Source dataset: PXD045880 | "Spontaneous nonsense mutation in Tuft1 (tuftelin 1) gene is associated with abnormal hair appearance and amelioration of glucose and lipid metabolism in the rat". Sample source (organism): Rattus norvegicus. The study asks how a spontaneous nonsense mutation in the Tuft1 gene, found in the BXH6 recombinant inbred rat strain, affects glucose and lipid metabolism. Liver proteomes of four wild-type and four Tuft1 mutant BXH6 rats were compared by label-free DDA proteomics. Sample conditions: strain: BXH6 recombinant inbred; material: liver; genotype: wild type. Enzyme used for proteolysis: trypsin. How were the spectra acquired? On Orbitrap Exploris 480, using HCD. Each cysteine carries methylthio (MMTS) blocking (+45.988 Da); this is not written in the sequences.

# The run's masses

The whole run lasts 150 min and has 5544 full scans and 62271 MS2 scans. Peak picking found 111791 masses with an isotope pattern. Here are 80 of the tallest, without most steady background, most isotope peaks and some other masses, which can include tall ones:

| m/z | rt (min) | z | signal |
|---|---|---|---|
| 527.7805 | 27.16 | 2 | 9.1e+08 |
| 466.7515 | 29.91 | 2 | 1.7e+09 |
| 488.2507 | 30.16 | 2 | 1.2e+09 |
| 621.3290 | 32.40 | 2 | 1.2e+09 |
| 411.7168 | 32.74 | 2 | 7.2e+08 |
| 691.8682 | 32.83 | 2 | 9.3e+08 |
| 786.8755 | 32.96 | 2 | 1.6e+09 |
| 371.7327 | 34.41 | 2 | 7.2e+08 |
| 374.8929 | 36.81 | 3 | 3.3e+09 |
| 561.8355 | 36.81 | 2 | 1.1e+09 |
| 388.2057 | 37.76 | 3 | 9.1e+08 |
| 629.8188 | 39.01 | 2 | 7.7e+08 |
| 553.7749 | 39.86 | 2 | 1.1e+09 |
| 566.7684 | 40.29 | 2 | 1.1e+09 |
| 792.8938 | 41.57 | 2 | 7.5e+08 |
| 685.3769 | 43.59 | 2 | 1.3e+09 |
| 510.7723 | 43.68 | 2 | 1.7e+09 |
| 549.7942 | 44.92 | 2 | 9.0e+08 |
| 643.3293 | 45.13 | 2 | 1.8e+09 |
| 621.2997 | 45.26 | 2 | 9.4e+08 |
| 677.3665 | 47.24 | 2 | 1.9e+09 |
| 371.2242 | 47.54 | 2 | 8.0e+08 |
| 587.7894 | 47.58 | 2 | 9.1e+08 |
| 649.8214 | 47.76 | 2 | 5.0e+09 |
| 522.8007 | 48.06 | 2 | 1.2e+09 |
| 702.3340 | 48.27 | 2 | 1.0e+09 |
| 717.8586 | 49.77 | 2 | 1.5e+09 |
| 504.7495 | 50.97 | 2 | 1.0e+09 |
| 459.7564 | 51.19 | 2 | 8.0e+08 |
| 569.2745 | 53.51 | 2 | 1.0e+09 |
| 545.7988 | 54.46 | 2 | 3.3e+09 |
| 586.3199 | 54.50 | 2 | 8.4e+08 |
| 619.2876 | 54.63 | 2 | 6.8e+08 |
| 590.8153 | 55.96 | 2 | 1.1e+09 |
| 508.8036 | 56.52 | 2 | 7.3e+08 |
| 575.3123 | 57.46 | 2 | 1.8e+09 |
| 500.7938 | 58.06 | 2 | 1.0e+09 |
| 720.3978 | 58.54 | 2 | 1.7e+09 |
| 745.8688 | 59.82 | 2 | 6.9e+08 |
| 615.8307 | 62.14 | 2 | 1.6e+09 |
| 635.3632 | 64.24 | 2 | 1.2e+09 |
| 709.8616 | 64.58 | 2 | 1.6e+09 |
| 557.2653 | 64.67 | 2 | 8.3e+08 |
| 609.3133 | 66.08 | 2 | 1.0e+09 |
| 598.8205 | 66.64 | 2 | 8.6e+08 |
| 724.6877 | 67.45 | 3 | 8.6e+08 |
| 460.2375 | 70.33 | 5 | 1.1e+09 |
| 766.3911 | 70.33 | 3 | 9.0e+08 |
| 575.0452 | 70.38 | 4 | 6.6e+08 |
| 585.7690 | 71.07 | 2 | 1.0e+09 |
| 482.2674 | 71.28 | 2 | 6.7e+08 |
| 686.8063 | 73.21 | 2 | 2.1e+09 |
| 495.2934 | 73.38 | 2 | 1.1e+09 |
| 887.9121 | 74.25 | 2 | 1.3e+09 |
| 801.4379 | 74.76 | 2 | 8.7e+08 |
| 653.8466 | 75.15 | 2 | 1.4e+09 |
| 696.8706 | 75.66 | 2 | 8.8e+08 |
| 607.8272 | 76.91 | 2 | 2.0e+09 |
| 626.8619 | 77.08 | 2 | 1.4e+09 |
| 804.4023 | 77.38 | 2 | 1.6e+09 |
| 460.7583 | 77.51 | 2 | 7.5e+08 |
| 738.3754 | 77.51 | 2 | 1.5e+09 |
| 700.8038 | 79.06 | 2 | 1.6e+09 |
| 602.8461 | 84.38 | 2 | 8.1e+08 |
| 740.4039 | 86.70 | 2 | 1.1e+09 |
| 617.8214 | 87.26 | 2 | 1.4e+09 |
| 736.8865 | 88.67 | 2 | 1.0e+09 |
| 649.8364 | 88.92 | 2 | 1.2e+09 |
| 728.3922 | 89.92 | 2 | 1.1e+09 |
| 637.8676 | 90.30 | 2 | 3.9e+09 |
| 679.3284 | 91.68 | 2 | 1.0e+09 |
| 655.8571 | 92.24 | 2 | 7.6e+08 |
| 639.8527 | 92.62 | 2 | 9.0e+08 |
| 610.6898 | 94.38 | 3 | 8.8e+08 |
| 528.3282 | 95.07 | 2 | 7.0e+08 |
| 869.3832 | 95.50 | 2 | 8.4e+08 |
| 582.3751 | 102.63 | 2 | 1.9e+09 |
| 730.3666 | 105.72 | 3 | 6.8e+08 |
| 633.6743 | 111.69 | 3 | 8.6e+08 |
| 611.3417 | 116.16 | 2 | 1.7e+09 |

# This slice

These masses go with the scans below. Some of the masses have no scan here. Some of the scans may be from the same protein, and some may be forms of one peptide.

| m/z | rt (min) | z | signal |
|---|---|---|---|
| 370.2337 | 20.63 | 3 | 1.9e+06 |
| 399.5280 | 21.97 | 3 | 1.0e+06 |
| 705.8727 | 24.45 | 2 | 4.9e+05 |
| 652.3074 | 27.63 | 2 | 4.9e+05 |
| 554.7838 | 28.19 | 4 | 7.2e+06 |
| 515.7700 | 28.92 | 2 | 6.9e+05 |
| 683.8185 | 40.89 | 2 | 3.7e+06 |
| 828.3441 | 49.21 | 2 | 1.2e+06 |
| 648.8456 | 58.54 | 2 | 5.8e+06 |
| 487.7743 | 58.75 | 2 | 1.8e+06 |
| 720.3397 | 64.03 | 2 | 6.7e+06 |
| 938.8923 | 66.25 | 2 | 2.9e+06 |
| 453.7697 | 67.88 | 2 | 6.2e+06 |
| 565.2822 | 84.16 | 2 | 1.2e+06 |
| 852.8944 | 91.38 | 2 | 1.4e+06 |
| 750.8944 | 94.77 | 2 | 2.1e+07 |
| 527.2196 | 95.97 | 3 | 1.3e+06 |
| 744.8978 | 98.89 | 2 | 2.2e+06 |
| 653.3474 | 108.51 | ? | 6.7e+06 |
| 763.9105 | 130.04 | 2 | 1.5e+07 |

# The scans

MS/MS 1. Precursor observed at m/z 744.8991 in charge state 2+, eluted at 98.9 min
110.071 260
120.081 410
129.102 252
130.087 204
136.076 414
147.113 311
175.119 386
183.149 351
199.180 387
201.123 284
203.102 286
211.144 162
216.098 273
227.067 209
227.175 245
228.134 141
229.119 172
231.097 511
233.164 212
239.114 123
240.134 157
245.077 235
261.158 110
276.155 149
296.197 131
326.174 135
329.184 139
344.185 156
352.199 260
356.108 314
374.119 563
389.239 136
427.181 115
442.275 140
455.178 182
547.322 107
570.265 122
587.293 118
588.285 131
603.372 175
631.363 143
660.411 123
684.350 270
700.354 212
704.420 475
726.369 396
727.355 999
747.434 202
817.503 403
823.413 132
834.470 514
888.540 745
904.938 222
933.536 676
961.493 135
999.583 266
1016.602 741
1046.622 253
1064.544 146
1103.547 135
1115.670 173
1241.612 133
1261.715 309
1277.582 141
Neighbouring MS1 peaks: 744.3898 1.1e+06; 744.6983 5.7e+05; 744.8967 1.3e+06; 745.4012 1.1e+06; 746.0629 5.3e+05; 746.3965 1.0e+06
Interpreted peaks: 147.11 [y1 +K], 276.16 [y2 +E], 389.24 [y3 +I], 603.37 [y5 +TL], 704.42 [y6 +T], 817.50 [y7 +I], 888.54 [y8 +A], 1016.60 [y9 +Q], 1115.67 [y10 +V], 245.08 [b2 +ED], 374.12 [b3 +E], 129.10 [y1-H2O], 130.09 [y1-NH3], 227.07 [b2-H2O], 356.11 [b3-H2O], 455.18 [b4-H2O]
Ranked matches:
1) EDEVQAITTLIEK (prob. 99%)
From: Coiled-coil domain-containing protein 43 (Ccdc43, Q5BK07)

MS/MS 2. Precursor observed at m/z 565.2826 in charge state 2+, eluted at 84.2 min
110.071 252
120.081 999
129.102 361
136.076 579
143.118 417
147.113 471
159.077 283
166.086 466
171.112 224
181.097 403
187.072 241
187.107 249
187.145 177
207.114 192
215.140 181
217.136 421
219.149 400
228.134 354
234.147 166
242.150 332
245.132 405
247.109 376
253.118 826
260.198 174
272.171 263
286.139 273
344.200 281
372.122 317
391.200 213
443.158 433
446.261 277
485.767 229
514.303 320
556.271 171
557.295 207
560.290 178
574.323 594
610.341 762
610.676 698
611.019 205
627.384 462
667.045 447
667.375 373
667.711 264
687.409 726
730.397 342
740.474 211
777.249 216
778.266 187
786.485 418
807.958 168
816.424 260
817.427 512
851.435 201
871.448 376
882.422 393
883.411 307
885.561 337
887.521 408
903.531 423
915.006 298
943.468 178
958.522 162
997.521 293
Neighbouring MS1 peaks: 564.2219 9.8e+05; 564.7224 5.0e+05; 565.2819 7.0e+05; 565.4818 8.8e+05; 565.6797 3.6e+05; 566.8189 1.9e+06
Interpreted peaks: 147.11 [y1 +K], 260.20 [y2 +L], 446.26 [y4 +GE], 574.32 [y5 +Q], 687.41 [y6 +L], 344.20 [y6^2+], 372.12 [b3 +[Gln->pyro-Glu]-QME], 443.16 [b4 +A], 129.10 [y1-H2O], 557.30 [y5-NH3], 556.27 [p-H2O^2+]
Ranked matches:
1) [Gln->pyro-Glu]-QMEALQGELK (prob. 99%)
From: Early endosome antigen 1 (Eea1, A0A8I6AIN6)

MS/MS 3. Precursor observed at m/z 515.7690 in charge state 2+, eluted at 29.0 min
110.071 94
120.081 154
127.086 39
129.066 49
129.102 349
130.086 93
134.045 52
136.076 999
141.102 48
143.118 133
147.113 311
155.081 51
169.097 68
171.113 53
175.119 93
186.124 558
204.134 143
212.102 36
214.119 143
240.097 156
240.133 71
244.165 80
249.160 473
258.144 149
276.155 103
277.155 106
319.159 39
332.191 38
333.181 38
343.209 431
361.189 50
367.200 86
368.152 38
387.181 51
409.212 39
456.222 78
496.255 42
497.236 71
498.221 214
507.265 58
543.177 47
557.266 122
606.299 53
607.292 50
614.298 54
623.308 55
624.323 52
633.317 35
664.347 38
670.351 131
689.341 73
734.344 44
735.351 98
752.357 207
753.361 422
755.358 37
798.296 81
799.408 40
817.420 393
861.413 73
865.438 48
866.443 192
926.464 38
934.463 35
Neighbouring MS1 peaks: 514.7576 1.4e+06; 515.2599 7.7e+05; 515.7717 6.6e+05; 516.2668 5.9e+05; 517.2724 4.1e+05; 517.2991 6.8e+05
Interpreted peaks: 147.11 [y1 +K], 204.13 [y2 +G], 319.16 [y3 +D], 456.22 [y4 +H], 557.27 [y5 +T], 670.35 [y6 +L], 817.42 [y7 +F], 409.21 [y7^2+], 214.12 [b2 +NV], 361.19 [b3 +F], 129.10 [y1-H2O], 130.09 [y1-NH3], 799.41 [y7-H2O], 186.12 [a2], 110.07 [immonium H], 120.08 [immonium F]
Ranked matches:
1) NVFLTHDGK (prob. 99%)
From: NIMA-related kinase 3 (Nek3, D3ZTD6)

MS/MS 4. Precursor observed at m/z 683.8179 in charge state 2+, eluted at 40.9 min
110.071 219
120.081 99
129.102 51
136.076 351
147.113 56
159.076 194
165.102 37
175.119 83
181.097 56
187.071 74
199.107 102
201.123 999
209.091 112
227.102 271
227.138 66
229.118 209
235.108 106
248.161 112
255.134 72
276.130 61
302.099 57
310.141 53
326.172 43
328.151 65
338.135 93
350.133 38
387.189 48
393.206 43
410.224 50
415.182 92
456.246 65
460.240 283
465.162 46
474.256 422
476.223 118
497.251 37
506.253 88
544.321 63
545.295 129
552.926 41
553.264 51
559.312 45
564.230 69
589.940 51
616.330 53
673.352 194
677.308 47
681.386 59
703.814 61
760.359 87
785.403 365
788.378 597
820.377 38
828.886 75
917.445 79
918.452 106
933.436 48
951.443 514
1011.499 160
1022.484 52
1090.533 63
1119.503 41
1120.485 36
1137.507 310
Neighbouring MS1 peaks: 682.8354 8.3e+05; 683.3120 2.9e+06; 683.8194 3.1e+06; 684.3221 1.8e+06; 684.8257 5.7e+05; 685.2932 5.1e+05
Interpreted peaks: 147.11 [y1 +K], 248.16 [y2 +T], 460.24 [y4 +PD], 559.31 [y5 +V], 785.40 [y7 +PE], 393.21 [y7^2+], 1011.50 [y9 +PE], 506.25 [y9^2+], 227.10 [b2 +EP], 129.10 [y1-H2O], 497.25 [y9-H2O^2+], 209.09 [b2-H2O], 338.14 [b3-H2O], 564.23 [b5-H2O], 199.11 [a2], 328.15 [a3], 326.17 [internal PEV]
Ranked matches:
1) EPEPEPEVPDTK (prob. 90%)
From: Small ribosomal subunit protein uS5m (Mrps5, D3ZYT2)

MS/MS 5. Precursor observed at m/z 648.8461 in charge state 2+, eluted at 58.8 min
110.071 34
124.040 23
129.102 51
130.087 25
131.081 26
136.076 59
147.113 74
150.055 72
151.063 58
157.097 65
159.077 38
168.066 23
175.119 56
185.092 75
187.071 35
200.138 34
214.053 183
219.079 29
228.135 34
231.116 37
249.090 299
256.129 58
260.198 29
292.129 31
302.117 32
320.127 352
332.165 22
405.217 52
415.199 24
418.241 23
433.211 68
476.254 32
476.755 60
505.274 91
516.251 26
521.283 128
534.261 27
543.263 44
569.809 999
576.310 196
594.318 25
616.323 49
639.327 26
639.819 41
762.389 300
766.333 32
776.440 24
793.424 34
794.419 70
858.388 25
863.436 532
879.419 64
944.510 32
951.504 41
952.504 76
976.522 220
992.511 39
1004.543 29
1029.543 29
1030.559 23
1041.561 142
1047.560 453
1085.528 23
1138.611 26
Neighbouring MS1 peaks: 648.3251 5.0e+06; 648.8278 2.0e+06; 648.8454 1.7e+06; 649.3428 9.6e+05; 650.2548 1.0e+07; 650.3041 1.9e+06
Interpreted peaks: 147.11 [y1 +K], 260.20 [y2 +L], 944.51 [y10], 1041.56 [y11 +P], 521.28 [y11^2+], 1138.61 [y12 +P], 569.81 [y12^2+], 159.08 [b2 +SA], 256.13 [b3 +P], 129.10 [y1-H2O], 130.09 [y1-NH3], 131.08 [a2], 228.14 [a3]
Ranked matches:
1) SAPPGDGAAEALLK (prob. 90%)
From: Fatty acid desaturase 6 (Fads6, D3ZEE9)
Another precursor seems to contribute: TM[Oxidation]ALTWASSGVR [z=2] - 175.12 [y1], 249.09 [b2], 320.13 [b3], 418.24 [y4], 433.21 [b4], 505.27 [y5], 534.26 [b5], 576.31 [y6], 762.39 [y7], 863.44 [y8], 976.52 [y9], 1047.56 [y10]

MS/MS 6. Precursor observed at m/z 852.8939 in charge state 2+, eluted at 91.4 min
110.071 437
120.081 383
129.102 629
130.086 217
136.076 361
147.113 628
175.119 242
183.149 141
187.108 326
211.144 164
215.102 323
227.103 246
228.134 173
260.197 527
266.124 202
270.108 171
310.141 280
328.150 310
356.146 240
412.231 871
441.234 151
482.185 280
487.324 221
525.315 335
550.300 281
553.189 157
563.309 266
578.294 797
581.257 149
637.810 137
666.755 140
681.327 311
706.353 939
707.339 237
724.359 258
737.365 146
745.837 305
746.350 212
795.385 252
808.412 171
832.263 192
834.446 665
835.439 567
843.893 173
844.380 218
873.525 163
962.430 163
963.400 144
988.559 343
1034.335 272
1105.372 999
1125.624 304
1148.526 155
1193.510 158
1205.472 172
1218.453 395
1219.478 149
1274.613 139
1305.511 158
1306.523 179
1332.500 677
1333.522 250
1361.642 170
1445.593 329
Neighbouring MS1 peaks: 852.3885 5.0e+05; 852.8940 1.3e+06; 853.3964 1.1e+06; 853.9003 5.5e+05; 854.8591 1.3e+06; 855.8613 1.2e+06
Interpreted peaks: 147.11 [y1 +K], 260.20 [y2 +L], 487.32 [y4 +NI], 873.53 [y8], 988.56 [y9 +D], 1125.62 [y10 +H], 563.31 [y10^2+], 1274.61 [y11 +C], 637.81 [y11^2+], 1361.64 [y12 +S], 681.33 [y12^2+], 745.84 [y13^2+ +E], 795.39 [y14^2+ +V], 215.10 [b2 +DV], 832.26 [b7], 1034.34 [b9 +MA], 1105.37 [b10 +A], 553.19 [b10^2+], 1218.45 [b11 +L], 1332.50 [b12 +N], 666.76 [b12^2+], 1445.59 [b13 +I], 129.10 [y1-H2O], 130.09 [y1-NH3], 187.11 [a2], 843.89 [p-H2O^2+], 844.38 [p-NH3^2+], 228.13 [internal LN], 110.07 [immonium H]
Ranked matches:
1) DVESCHDMAALNILK (prob. 99%)
From: Double-stranded RNA-binding protein Staufen homolog 1 (Stau1, Q66HP4)

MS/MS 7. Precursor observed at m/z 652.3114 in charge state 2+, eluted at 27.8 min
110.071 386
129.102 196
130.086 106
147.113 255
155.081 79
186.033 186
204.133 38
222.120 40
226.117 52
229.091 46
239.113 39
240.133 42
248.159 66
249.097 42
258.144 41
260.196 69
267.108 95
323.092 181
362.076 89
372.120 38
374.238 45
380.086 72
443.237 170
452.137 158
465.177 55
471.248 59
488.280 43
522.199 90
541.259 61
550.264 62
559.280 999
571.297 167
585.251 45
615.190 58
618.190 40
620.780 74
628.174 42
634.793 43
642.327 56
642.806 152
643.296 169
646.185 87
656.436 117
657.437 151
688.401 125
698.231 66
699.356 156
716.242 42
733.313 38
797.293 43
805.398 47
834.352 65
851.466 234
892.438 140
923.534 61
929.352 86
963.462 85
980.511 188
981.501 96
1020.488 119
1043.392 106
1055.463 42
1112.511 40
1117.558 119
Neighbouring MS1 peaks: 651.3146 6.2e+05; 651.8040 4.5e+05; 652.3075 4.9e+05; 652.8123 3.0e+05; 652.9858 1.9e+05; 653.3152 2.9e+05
Interpreted peaks: 147.11 [y1 +K], 805.40 [y8], 892.44 [y9 +S], 963.46 [y10 +A], 1020.49 [y11 +G], 1117.56 [y12 +P], 559.28 [y12^2+], 129.10 [y1-H2O], 130.09 [y1-NH3], 550.26 [y12-H2O^2+], 643.30 [p-H2O^2+], 226.12 [internal PGA], 240.13 [internal IGS-H2O], 258.14 [internal IGS]
Ranked matches:
1) ADPGASTANIGSDK (prob. 90%)
From: Coiled-coil domain-containing protein 43 (Ccdc43, Q5BK07)

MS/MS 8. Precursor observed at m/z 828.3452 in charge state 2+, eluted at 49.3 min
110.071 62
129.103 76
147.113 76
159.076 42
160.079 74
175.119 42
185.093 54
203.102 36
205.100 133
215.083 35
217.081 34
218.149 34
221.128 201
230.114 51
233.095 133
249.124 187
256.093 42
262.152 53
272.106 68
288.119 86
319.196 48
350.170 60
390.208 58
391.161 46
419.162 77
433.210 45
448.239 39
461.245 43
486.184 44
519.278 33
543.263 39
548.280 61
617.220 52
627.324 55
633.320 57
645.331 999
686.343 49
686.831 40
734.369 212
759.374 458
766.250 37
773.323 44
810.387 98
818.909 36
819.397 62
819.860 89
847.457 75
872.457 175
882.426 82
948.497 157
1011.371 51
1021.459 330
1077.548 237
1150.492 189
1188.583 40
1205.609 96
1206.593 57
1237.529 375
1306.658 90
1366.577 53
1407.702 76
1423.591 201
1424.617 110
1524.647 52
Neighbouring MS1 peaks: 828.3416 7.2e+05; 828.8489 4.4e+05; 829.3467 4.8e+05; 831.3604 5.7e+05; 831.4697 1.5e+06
Interpreted peaks: 175.12 [y1 +R], 262.15 [y2 +S], 390.21 [y3 +Q], 461.25 [y4 +A], 548.28 [y5 +S], 645.33 [y6 +P], 759.37 [y7 +N], 872.46 [y8 +L], 1021.46 [y9 +C], 1150.49 [y10 +E], 1237.53 [y11 +S], 1366.58 [y12 +E], 1423.59 [y13 +G], 1524.65 [y14 +T], 233.10 [b2 +MT], 419.16 [b4 +GE], 1011.37 [b9], 627.32 [y6-H2O], 215.08 [b2-H2O], 272.11 [b3-H2O], 617.22 [b6-H2O], 205.10 [a2], 391.16 [a4], 159.08 [internal TG], 185.09 [internal PS], 217.08 [internal ES], 288.12 [internal TGE]
Ranked matches:
1) MTGESECLNPSAQSR (prob. 99%)
From: STE20-like serine/threonine-protein kinase (Slk, O08815)

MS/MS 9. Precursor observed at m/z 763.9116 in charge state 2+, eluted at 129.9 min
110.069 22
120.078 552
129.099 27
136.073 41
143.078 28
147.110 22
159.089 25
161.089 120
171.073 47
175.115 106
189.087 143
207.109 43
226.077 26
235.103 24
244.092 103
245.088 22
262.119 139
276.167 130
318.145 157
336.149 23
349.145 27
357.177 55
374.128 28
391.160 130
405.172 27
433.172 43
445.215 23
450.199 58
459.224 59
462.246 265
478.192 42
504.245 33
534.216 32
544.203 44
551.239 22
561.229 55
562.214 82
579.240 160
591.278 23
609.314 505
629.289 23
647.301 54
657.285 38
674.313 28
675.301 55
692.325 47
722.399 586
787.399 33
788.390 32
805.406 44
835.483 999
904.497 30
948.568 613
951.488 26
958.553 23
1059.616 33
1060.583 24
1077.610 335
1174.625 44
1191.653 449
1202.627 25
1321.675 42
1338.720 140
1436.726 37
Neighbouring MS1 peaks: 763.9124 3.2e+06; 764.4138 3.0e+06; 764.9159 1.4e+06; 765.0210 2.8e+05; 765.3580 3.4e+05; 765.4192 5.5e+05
Interpreted peaks: 276.17 [y2 +TR], 462.25 [y3 +W], 609.31 [y4 +F], 722.40 [y5 +L], 835.48 [y6 +L], 948.57 [y7 +I], 1077.61 [y8 +E], 1191.65 [y9 +N], 1338.72 [y10 +F], 189.09 [b2 +TS], 450.20 [b4 +FN], 579.24 [b5 +E], 692.33 [b6 +I], 805.41 [b7 +L], 445.22 [y3-NH3], 1060.58 [y8-NH3], 1174.63 [y9-NH3], 318.15 [b3-H2O], 433.17 [b4-NH3], 561.23 [b5-H2O], 562.21 [b5-NH3], 674.31 [b6-H2O], 675.30 [b6-NH3], 787.40 [b7-H2O], 788.39 [b7-NH3], 244.09 [internal NE], 262.12 [internal FN], 357.18 [internal NEI], 391.16 [internal FNE], 478.19 [internal SFNE], 504.25 [internal FNEI], 159.09 [immonium W]
Ranked matches:
1) TSFNEILLFWTR (prob. 90%)
From: C-reactive protein (Crp, P48199)

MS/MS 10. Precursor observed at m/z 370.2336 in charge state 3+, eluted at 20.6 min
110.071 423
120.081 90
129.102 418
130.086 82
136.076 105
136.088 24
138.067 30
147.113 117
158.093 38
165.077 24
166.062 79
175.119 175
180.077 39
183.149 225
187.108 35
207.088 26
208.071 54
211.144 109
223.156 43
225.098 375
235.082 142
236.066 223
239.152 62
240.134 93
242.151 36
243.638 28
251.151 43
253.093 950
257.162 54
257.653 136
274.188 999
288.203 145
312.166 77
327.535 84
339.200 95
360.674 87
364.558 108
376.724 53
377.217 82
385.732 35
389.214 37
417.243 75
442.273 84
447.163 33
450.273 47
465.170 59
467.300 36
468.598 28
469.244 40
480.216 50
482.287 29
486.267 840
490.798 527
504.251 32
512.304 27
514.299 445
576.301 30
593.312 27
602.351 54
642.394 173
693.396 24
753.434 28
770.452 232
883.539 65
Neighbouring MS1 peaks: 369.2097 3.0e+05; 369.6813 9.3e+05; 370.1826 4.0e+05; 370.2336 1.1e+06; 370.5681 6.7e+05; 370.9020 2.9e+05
Interpreted peaks: 175.12 [y1 +R], 288.20 [y2 +I], 417.24 [y3 +E], 514.30 [y4 +P], 257.65 [y4^2+], 642.39 [y5 +K], 770.45 [y6 +Q], 385.73 [y6^2+], 883.54 [y7 +L], 442.27 [y7^2+], 490.80 [y8^2+ +P], 327.54 [y8^3+], 467.30 [b4], 158.09 [y1-NH3], 376.72 [y6-H2O^2+], 377.22 [y6-NH3^2+], 482.29 [y8-NH3^2+], 450.27 [b4-NH3], 364.56 [p-NH3^3+], 693.40 [internal PLQKPE]
Ranked matches:
1) KPLQKPEIR (prob. 99%)
From: Hepatic triacylglycerol lipase (Lipc, P07867)

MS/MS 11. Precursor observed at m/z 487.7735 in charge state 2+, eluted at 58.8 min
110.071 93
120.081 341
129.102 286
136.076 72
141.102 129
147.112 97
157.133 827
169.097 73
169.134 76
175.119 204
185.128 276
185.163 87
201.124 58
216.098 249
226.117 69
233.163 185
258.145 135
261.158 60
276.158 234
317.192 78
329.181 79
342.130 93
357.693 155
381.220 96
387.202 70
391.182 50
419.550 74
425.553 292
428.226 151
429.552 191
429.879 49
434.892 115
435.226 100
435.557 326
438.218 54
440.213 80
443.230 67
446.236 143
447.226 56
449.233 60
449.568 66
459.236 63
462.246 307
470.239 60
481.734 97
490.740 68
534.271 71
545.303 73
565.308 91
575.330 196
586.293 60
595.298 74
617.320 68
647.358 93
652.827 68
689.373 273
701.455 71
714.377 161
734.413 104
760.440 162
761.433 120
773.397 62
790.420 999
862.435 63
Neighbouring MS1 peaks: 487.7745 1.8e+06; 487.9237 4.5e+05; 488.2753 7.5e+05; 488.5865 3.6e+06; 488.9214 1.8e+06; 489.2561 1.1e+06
Interpreted peaks: 175.12 [y1 +R], 462.25 [y3 +WT], 575.33 [y4 +I], 689.37 [y5 +N], 790.42 [y6 +T], 185.13 [b2 +AI], 773.40 [y6-NH3], 387.20 [y6-NH3^2+], 157.13 [a2]
Ranked matches:
1) AITNIWTR (prob. 98%)
From: Signal transducing adaptor family member 2 (Stap2, A0A8I6G264)
Another precursor seems to contribute: SQLLIMDR [z=2] - 216.10 [b2], 329.18 [b3], 534.27 [y4], 647.36 [y5], 760.44 [y6]

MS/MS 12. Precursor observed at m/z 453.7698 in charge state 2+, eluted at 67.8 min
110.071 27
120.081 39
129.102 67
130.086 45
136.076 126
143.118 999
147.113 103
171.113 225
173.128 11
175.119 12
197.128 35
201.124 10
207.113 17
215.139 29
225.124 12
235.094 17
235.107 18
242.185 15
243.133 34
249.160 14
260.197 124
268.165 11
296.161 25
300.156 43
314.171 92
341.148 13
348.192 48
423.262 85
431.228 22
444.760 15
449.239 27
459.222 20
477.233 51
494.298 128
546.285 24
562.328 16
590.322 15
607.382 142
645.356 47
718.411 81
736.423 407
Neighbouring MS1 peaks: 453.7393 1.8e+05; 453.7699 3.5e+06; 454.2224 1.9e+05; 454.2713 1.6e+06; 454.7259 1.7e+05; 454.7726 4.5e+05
Interpreted peaks: 147.11 [y1 +K], 260.20 [y2 +L], 423.26 [y3 +Y], 494.30 [y4 +A], 607.38 [y5 +L], 736.42 [y6 +E], 171.11 [b2 +GI], 300.16 [b3 +E], 129.10 [y1-H2O], 130.09 [y1-NH3], 242.19 [y2-H2O], 718.41 [y6-H2O], 143.12 [a2], 444.76 [p-H2O^2+], 207.11 [internal AY-CO], 215.14 [internal IE-CO], 225.12 [internal IE-H2O], 235.11 [internal AY], 243.13 [internal IE], 296.16 [internal ELA-H2O], 314.17 [internal ELA], 348.19 [internal LAY], 477.23 [internal ELAY], 136.08 [immonium Y]
Ranked matches:
1) GIELAYLK (prob. 99%)
From: Deoxyguanosine kinase (Dguok, A0A0G2K478)

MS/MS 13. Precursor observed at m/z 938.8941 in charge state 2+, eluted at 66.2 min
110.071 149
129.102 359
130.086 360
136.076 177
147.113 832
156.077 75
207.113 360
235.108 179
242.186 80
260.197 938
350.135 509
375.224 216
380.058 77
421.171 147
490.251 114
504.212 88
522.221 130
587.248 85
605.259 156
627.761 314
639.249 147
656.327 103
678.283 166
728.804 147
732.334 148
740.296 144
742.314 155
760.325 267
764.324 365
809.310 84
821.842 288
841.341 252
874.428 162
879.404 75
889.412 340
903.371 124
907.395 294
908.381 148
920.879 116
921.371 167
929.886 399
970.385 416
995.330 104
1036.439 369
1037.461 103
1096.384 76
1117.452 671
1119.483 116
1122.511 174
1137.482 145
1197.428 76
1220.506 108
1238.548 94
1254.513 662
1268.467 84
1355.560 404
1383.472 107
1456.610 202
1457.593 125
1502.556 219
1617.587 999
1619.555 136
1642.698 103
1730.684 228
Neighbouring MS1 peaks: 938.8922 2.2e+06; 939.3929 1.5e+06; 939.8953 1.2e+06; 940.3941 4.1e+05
Interpreted peaks: 147.11 [y1 +K], 260.20 [y2 +I], 375.22 [y3 +D], 490.25 [y4 +D], 639.25 [y5 +C], 740.30 [y6 +T], 841.34 [y7 +T], 970.39 [y8 +E], 1117.45 [y9 +F], 1254.51 [y10 +H], 627.76 [y10^2+], 1355.56 [y11 +T], 678.28 [y11^2+], 1456.61 [y12 +T], 728.80 [y12^2+], 764.32 [y13^2+ +A], 821.84 [y14^2+ +D], 903.37 [y15^2+ +Y], 235.11 [b2 +AY], 350.14 [b3 +D], 421.17 [b4 +A], 522.22 [b5 +T], 760.33 [b7 +TH], 907.40 [b8 +F], 1036.44 [b9 +E], 1137.48 [b10 +T], 1502.56 [b13 +TCD], 1617.59 [b14 +D], 129.10 [y1-H2O], 130.09 [y1-NH3], 242.19 [y2-H2O], 504.21 [b5-H2O], 605.26 [b6-H2O], 742.31 [b7-H2O], 1119.48 [b10-H2O], 207.11 [a2], 732.33 [a7], 879.40 [a8], 929.89 [p-H2O^2+], 380.06 [internal CDD], 110.07 [immonium H], 136.08 [immonium Y]
Ranked matches:
1) AYDATTHFETTCDDIK (prob. 99%)
From: Rab GDP dissociation inhibitor beta (Gdi2, P50399)

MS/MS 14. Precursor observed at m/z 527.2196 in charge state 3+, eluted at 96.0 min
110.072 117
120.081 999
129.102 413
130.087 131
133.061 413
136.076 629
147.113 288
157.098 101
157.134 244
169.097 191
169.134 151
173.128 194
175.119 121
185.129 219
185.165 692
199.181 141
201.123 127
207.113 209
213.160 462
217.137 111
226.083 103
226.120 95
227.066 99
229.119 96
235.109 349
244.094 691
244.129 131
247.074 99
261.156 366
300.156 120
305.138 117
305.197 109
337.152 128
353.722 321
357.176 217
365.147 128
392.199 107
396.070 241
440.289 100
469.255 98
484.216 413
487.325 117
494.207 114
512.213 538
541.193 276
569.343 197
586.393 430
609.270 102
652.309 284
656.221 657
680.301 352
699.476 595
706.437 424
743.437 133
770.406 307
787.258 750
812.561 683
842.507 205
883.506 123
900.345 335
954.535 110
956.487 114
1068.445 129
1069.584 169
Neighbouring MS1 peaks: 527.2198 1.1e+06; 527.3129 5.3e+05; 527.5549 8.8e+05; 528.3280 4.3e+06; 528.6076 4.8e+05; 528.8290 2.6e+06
Interpreted peaks: 147.11 [y1 +K], 261.16 [y2 +N], 392.20 [y3 +M], 541.19 [y4 +C], 656.22 [y5 +D], 787.26 [y6 +M], 900.35 [y7 +L], 1068.45 [y9 +PA], 235.11 [b2 +FS], 512.21 [b5 +GGY], 609.27 [b6 +P], 680.30 [b7 +A], 129.10 [y1-H2O], 130.09 [y1-NH3], 244.13 [y2-NH3], 494.21 [b5-H2O], 207.11 [a2], 484.22 [a5], 652.31 [a7], 365.15 [internal SGGY], 396.07 [internal MDC], 120.08 [immonium F], 136.08 [immonium Y]
Ranked matches:
1) FSGGYPALMDCMNK (prob. 99%)
From: Nipsnap homolog 1 (Nipsnap1, A0A8I6ALY8)

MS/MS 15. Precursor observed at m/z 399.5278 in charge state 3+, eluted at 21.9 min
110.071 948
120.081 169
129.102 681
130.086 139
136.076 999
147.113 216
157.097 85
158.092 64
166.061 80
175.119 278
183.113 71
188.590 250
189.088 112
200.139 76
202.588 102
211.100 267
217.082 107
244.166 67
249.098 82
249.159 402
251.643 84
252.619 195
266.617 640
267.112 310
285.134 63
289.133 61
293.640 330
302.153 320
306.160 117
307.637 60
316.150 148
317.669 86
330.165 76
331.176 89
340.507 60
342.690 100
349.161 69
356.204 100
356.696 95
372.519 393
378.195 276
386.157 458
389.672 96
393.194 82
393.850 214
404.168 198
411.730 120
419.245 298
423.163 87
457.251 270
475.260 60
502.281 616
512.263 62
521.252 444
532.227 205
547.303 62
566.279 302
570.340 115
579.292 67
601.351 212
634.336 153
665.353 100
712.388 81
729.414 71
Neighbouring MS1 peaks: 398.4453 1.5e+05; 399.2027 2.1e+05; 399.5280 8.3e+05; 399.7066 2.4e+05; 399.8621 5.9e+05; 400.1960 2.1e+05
Interpreted peaks: 175.12 [y1 +R], 306.16 [y2 +M], 419.25 [y3 +L], 566.28 [y4 +M[Oxidation]], 665.35 [y5 +V], 267.11 [b2 +HE], 404.17 [b3 +H], 202.59 [b3^2+], 532.23 [b4 +Q], 266.62 [b4^2+], 316.15 [b5^2+ +V], 389.67 [b6^2+ +M[Oxidation]], 158.09 [y1-NH3], 289.13 [y2-NH3], 502.28 [y4-CH4SO], 601.35 [y5-CH4SO], 729.41 [y6-CH4SO], 521.25 [y8-H2O^2+], 249.10 [b2-H2O], 386.16 [b3-H2O], 307.64 [b5-NH3^2+], 378.20 [p-CH4SO^3+], 393.85 [p-NH3^3+], 110.07 [immonium H]
Ranked matches:
1) HEHQVM[Oxidation]LMR (prob. 99%)
From: Non-POU domain-containing octamer-binding protein (Nono, Q5FVM4)

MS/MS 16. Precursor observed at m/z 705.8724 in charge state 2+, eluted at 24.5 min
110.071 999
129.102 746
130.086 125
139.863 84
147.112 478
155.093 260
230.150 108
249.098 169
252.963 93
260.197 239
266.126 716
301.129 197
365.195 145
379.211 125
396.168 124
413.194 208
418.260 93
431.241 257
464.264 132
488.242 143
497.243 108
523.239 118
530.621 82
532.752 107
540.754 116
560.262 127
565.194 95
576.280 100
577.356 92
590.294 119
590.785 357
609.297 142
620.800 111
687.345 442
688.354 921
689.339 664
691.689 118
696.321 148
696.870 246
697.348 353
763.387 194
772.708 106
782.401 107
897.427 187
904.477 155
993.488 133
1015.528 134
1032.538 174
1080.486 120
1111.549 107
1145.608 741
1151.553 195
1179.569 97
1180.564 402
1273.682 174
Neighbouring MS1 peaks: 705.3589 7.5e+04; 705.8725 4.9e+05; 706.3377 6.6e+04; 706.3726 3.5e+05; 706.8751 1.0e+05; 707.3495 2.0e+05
Interpreted peaks: 147.11 [y1 +K], 260.20 [y2 +L], 418.26 [y4 +SA], 904.48 [y8], 1032.54 [y9 +Q], 1145.61 [y10 +L], 1273.68 [y11 +Q], 266.13 [b2 +HQ], 379.21 [b3 +L], 763.39 [b6 +QQQ], 993.49 [b8 +TE], 497.24 [b8^2+], 1080.49 [b9 +S], 540.75 [b9^2+], 1151.55 [b10 +A], 576.28 [b10^2+], 129.10 [y1-H2O], 130.09 [y1-NH3], 249.10 [b2-NH3], 488.24 [b8-H2O^2+], 696.87 [p-H2O^2+], 697.35 [p-NH3^2+], 110.07 [immonium H]
Ranked matches:
1) HQLQQQTESALK (prob. 99%)
From: Early endosome antigen 1 (Eea1, A0A8I6AIN6)

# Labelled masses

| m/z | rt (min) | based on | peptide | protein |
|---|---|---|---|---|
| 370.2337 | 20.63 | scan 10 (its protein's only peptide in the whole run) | KPLQKPEIR | Lipc (rests on one peptide) |
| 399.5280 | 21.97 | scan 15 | HEHQVM[Oxidation]LMR | Nono |
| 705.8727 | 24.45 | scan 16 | HQLQQQTESALK | Eea1 |
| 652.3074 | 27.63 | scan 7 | ADPGASTANIGSDK | Ccdc43 |
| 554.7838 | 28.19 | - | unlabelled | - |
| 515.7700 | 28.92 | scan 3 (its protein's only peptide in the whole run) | NVFLTHDGK | Nek3 (rests on one peptide) |
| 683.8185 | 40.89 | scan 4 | EPEPEPEVPDTK | Mrps5 |
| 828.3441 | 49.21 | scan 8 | MTGESECLNPSAQSR | Slk |
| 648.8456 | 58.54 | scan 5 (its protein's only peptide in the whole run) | SAPPGDGAAEALLK | Fads6 (rests on one peptide) |
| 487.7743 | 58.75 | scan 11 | AITNIWTR | Stap2 |
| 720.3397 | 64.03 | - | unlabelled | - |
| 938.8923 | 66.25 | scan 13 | AYDATTHFETTCDDIK | Gdi2 |
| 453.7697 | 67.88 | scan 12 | GIELAYLK | Dguok |
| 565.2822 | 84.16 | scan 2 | [Gln->pyro-Glu]-QMEALQGELK | Eea1 |
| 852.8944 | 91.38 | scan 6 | DVESCHDMAALNILK | Stau1 |
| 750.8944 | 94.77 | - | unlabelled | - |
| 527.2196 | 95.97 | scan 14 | FSGGYPALMDCMNK | Nipsnap1 |
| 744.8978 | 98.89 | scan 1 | EDEVQAITTLIEK | Ccdc43 |
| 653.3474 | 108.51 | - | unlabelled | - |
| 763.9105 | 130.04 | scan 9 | TSFNEILLFWTR | Crp |

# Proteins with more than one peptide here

- Scans 1 and 7: 2 peptides of Coiled-coil domain-containing protein 43 (Ccdc43, Q5BK07). These scans cover residues 95-107 and 147-160 of its 222 residues.
- Scans 2 and 16: 2 peptides of Early endosome antigen 1 (Eea1, A0A8I6AIN6). These scans cover residues 1046-1057 and 1121-1130 of its 1558 residues.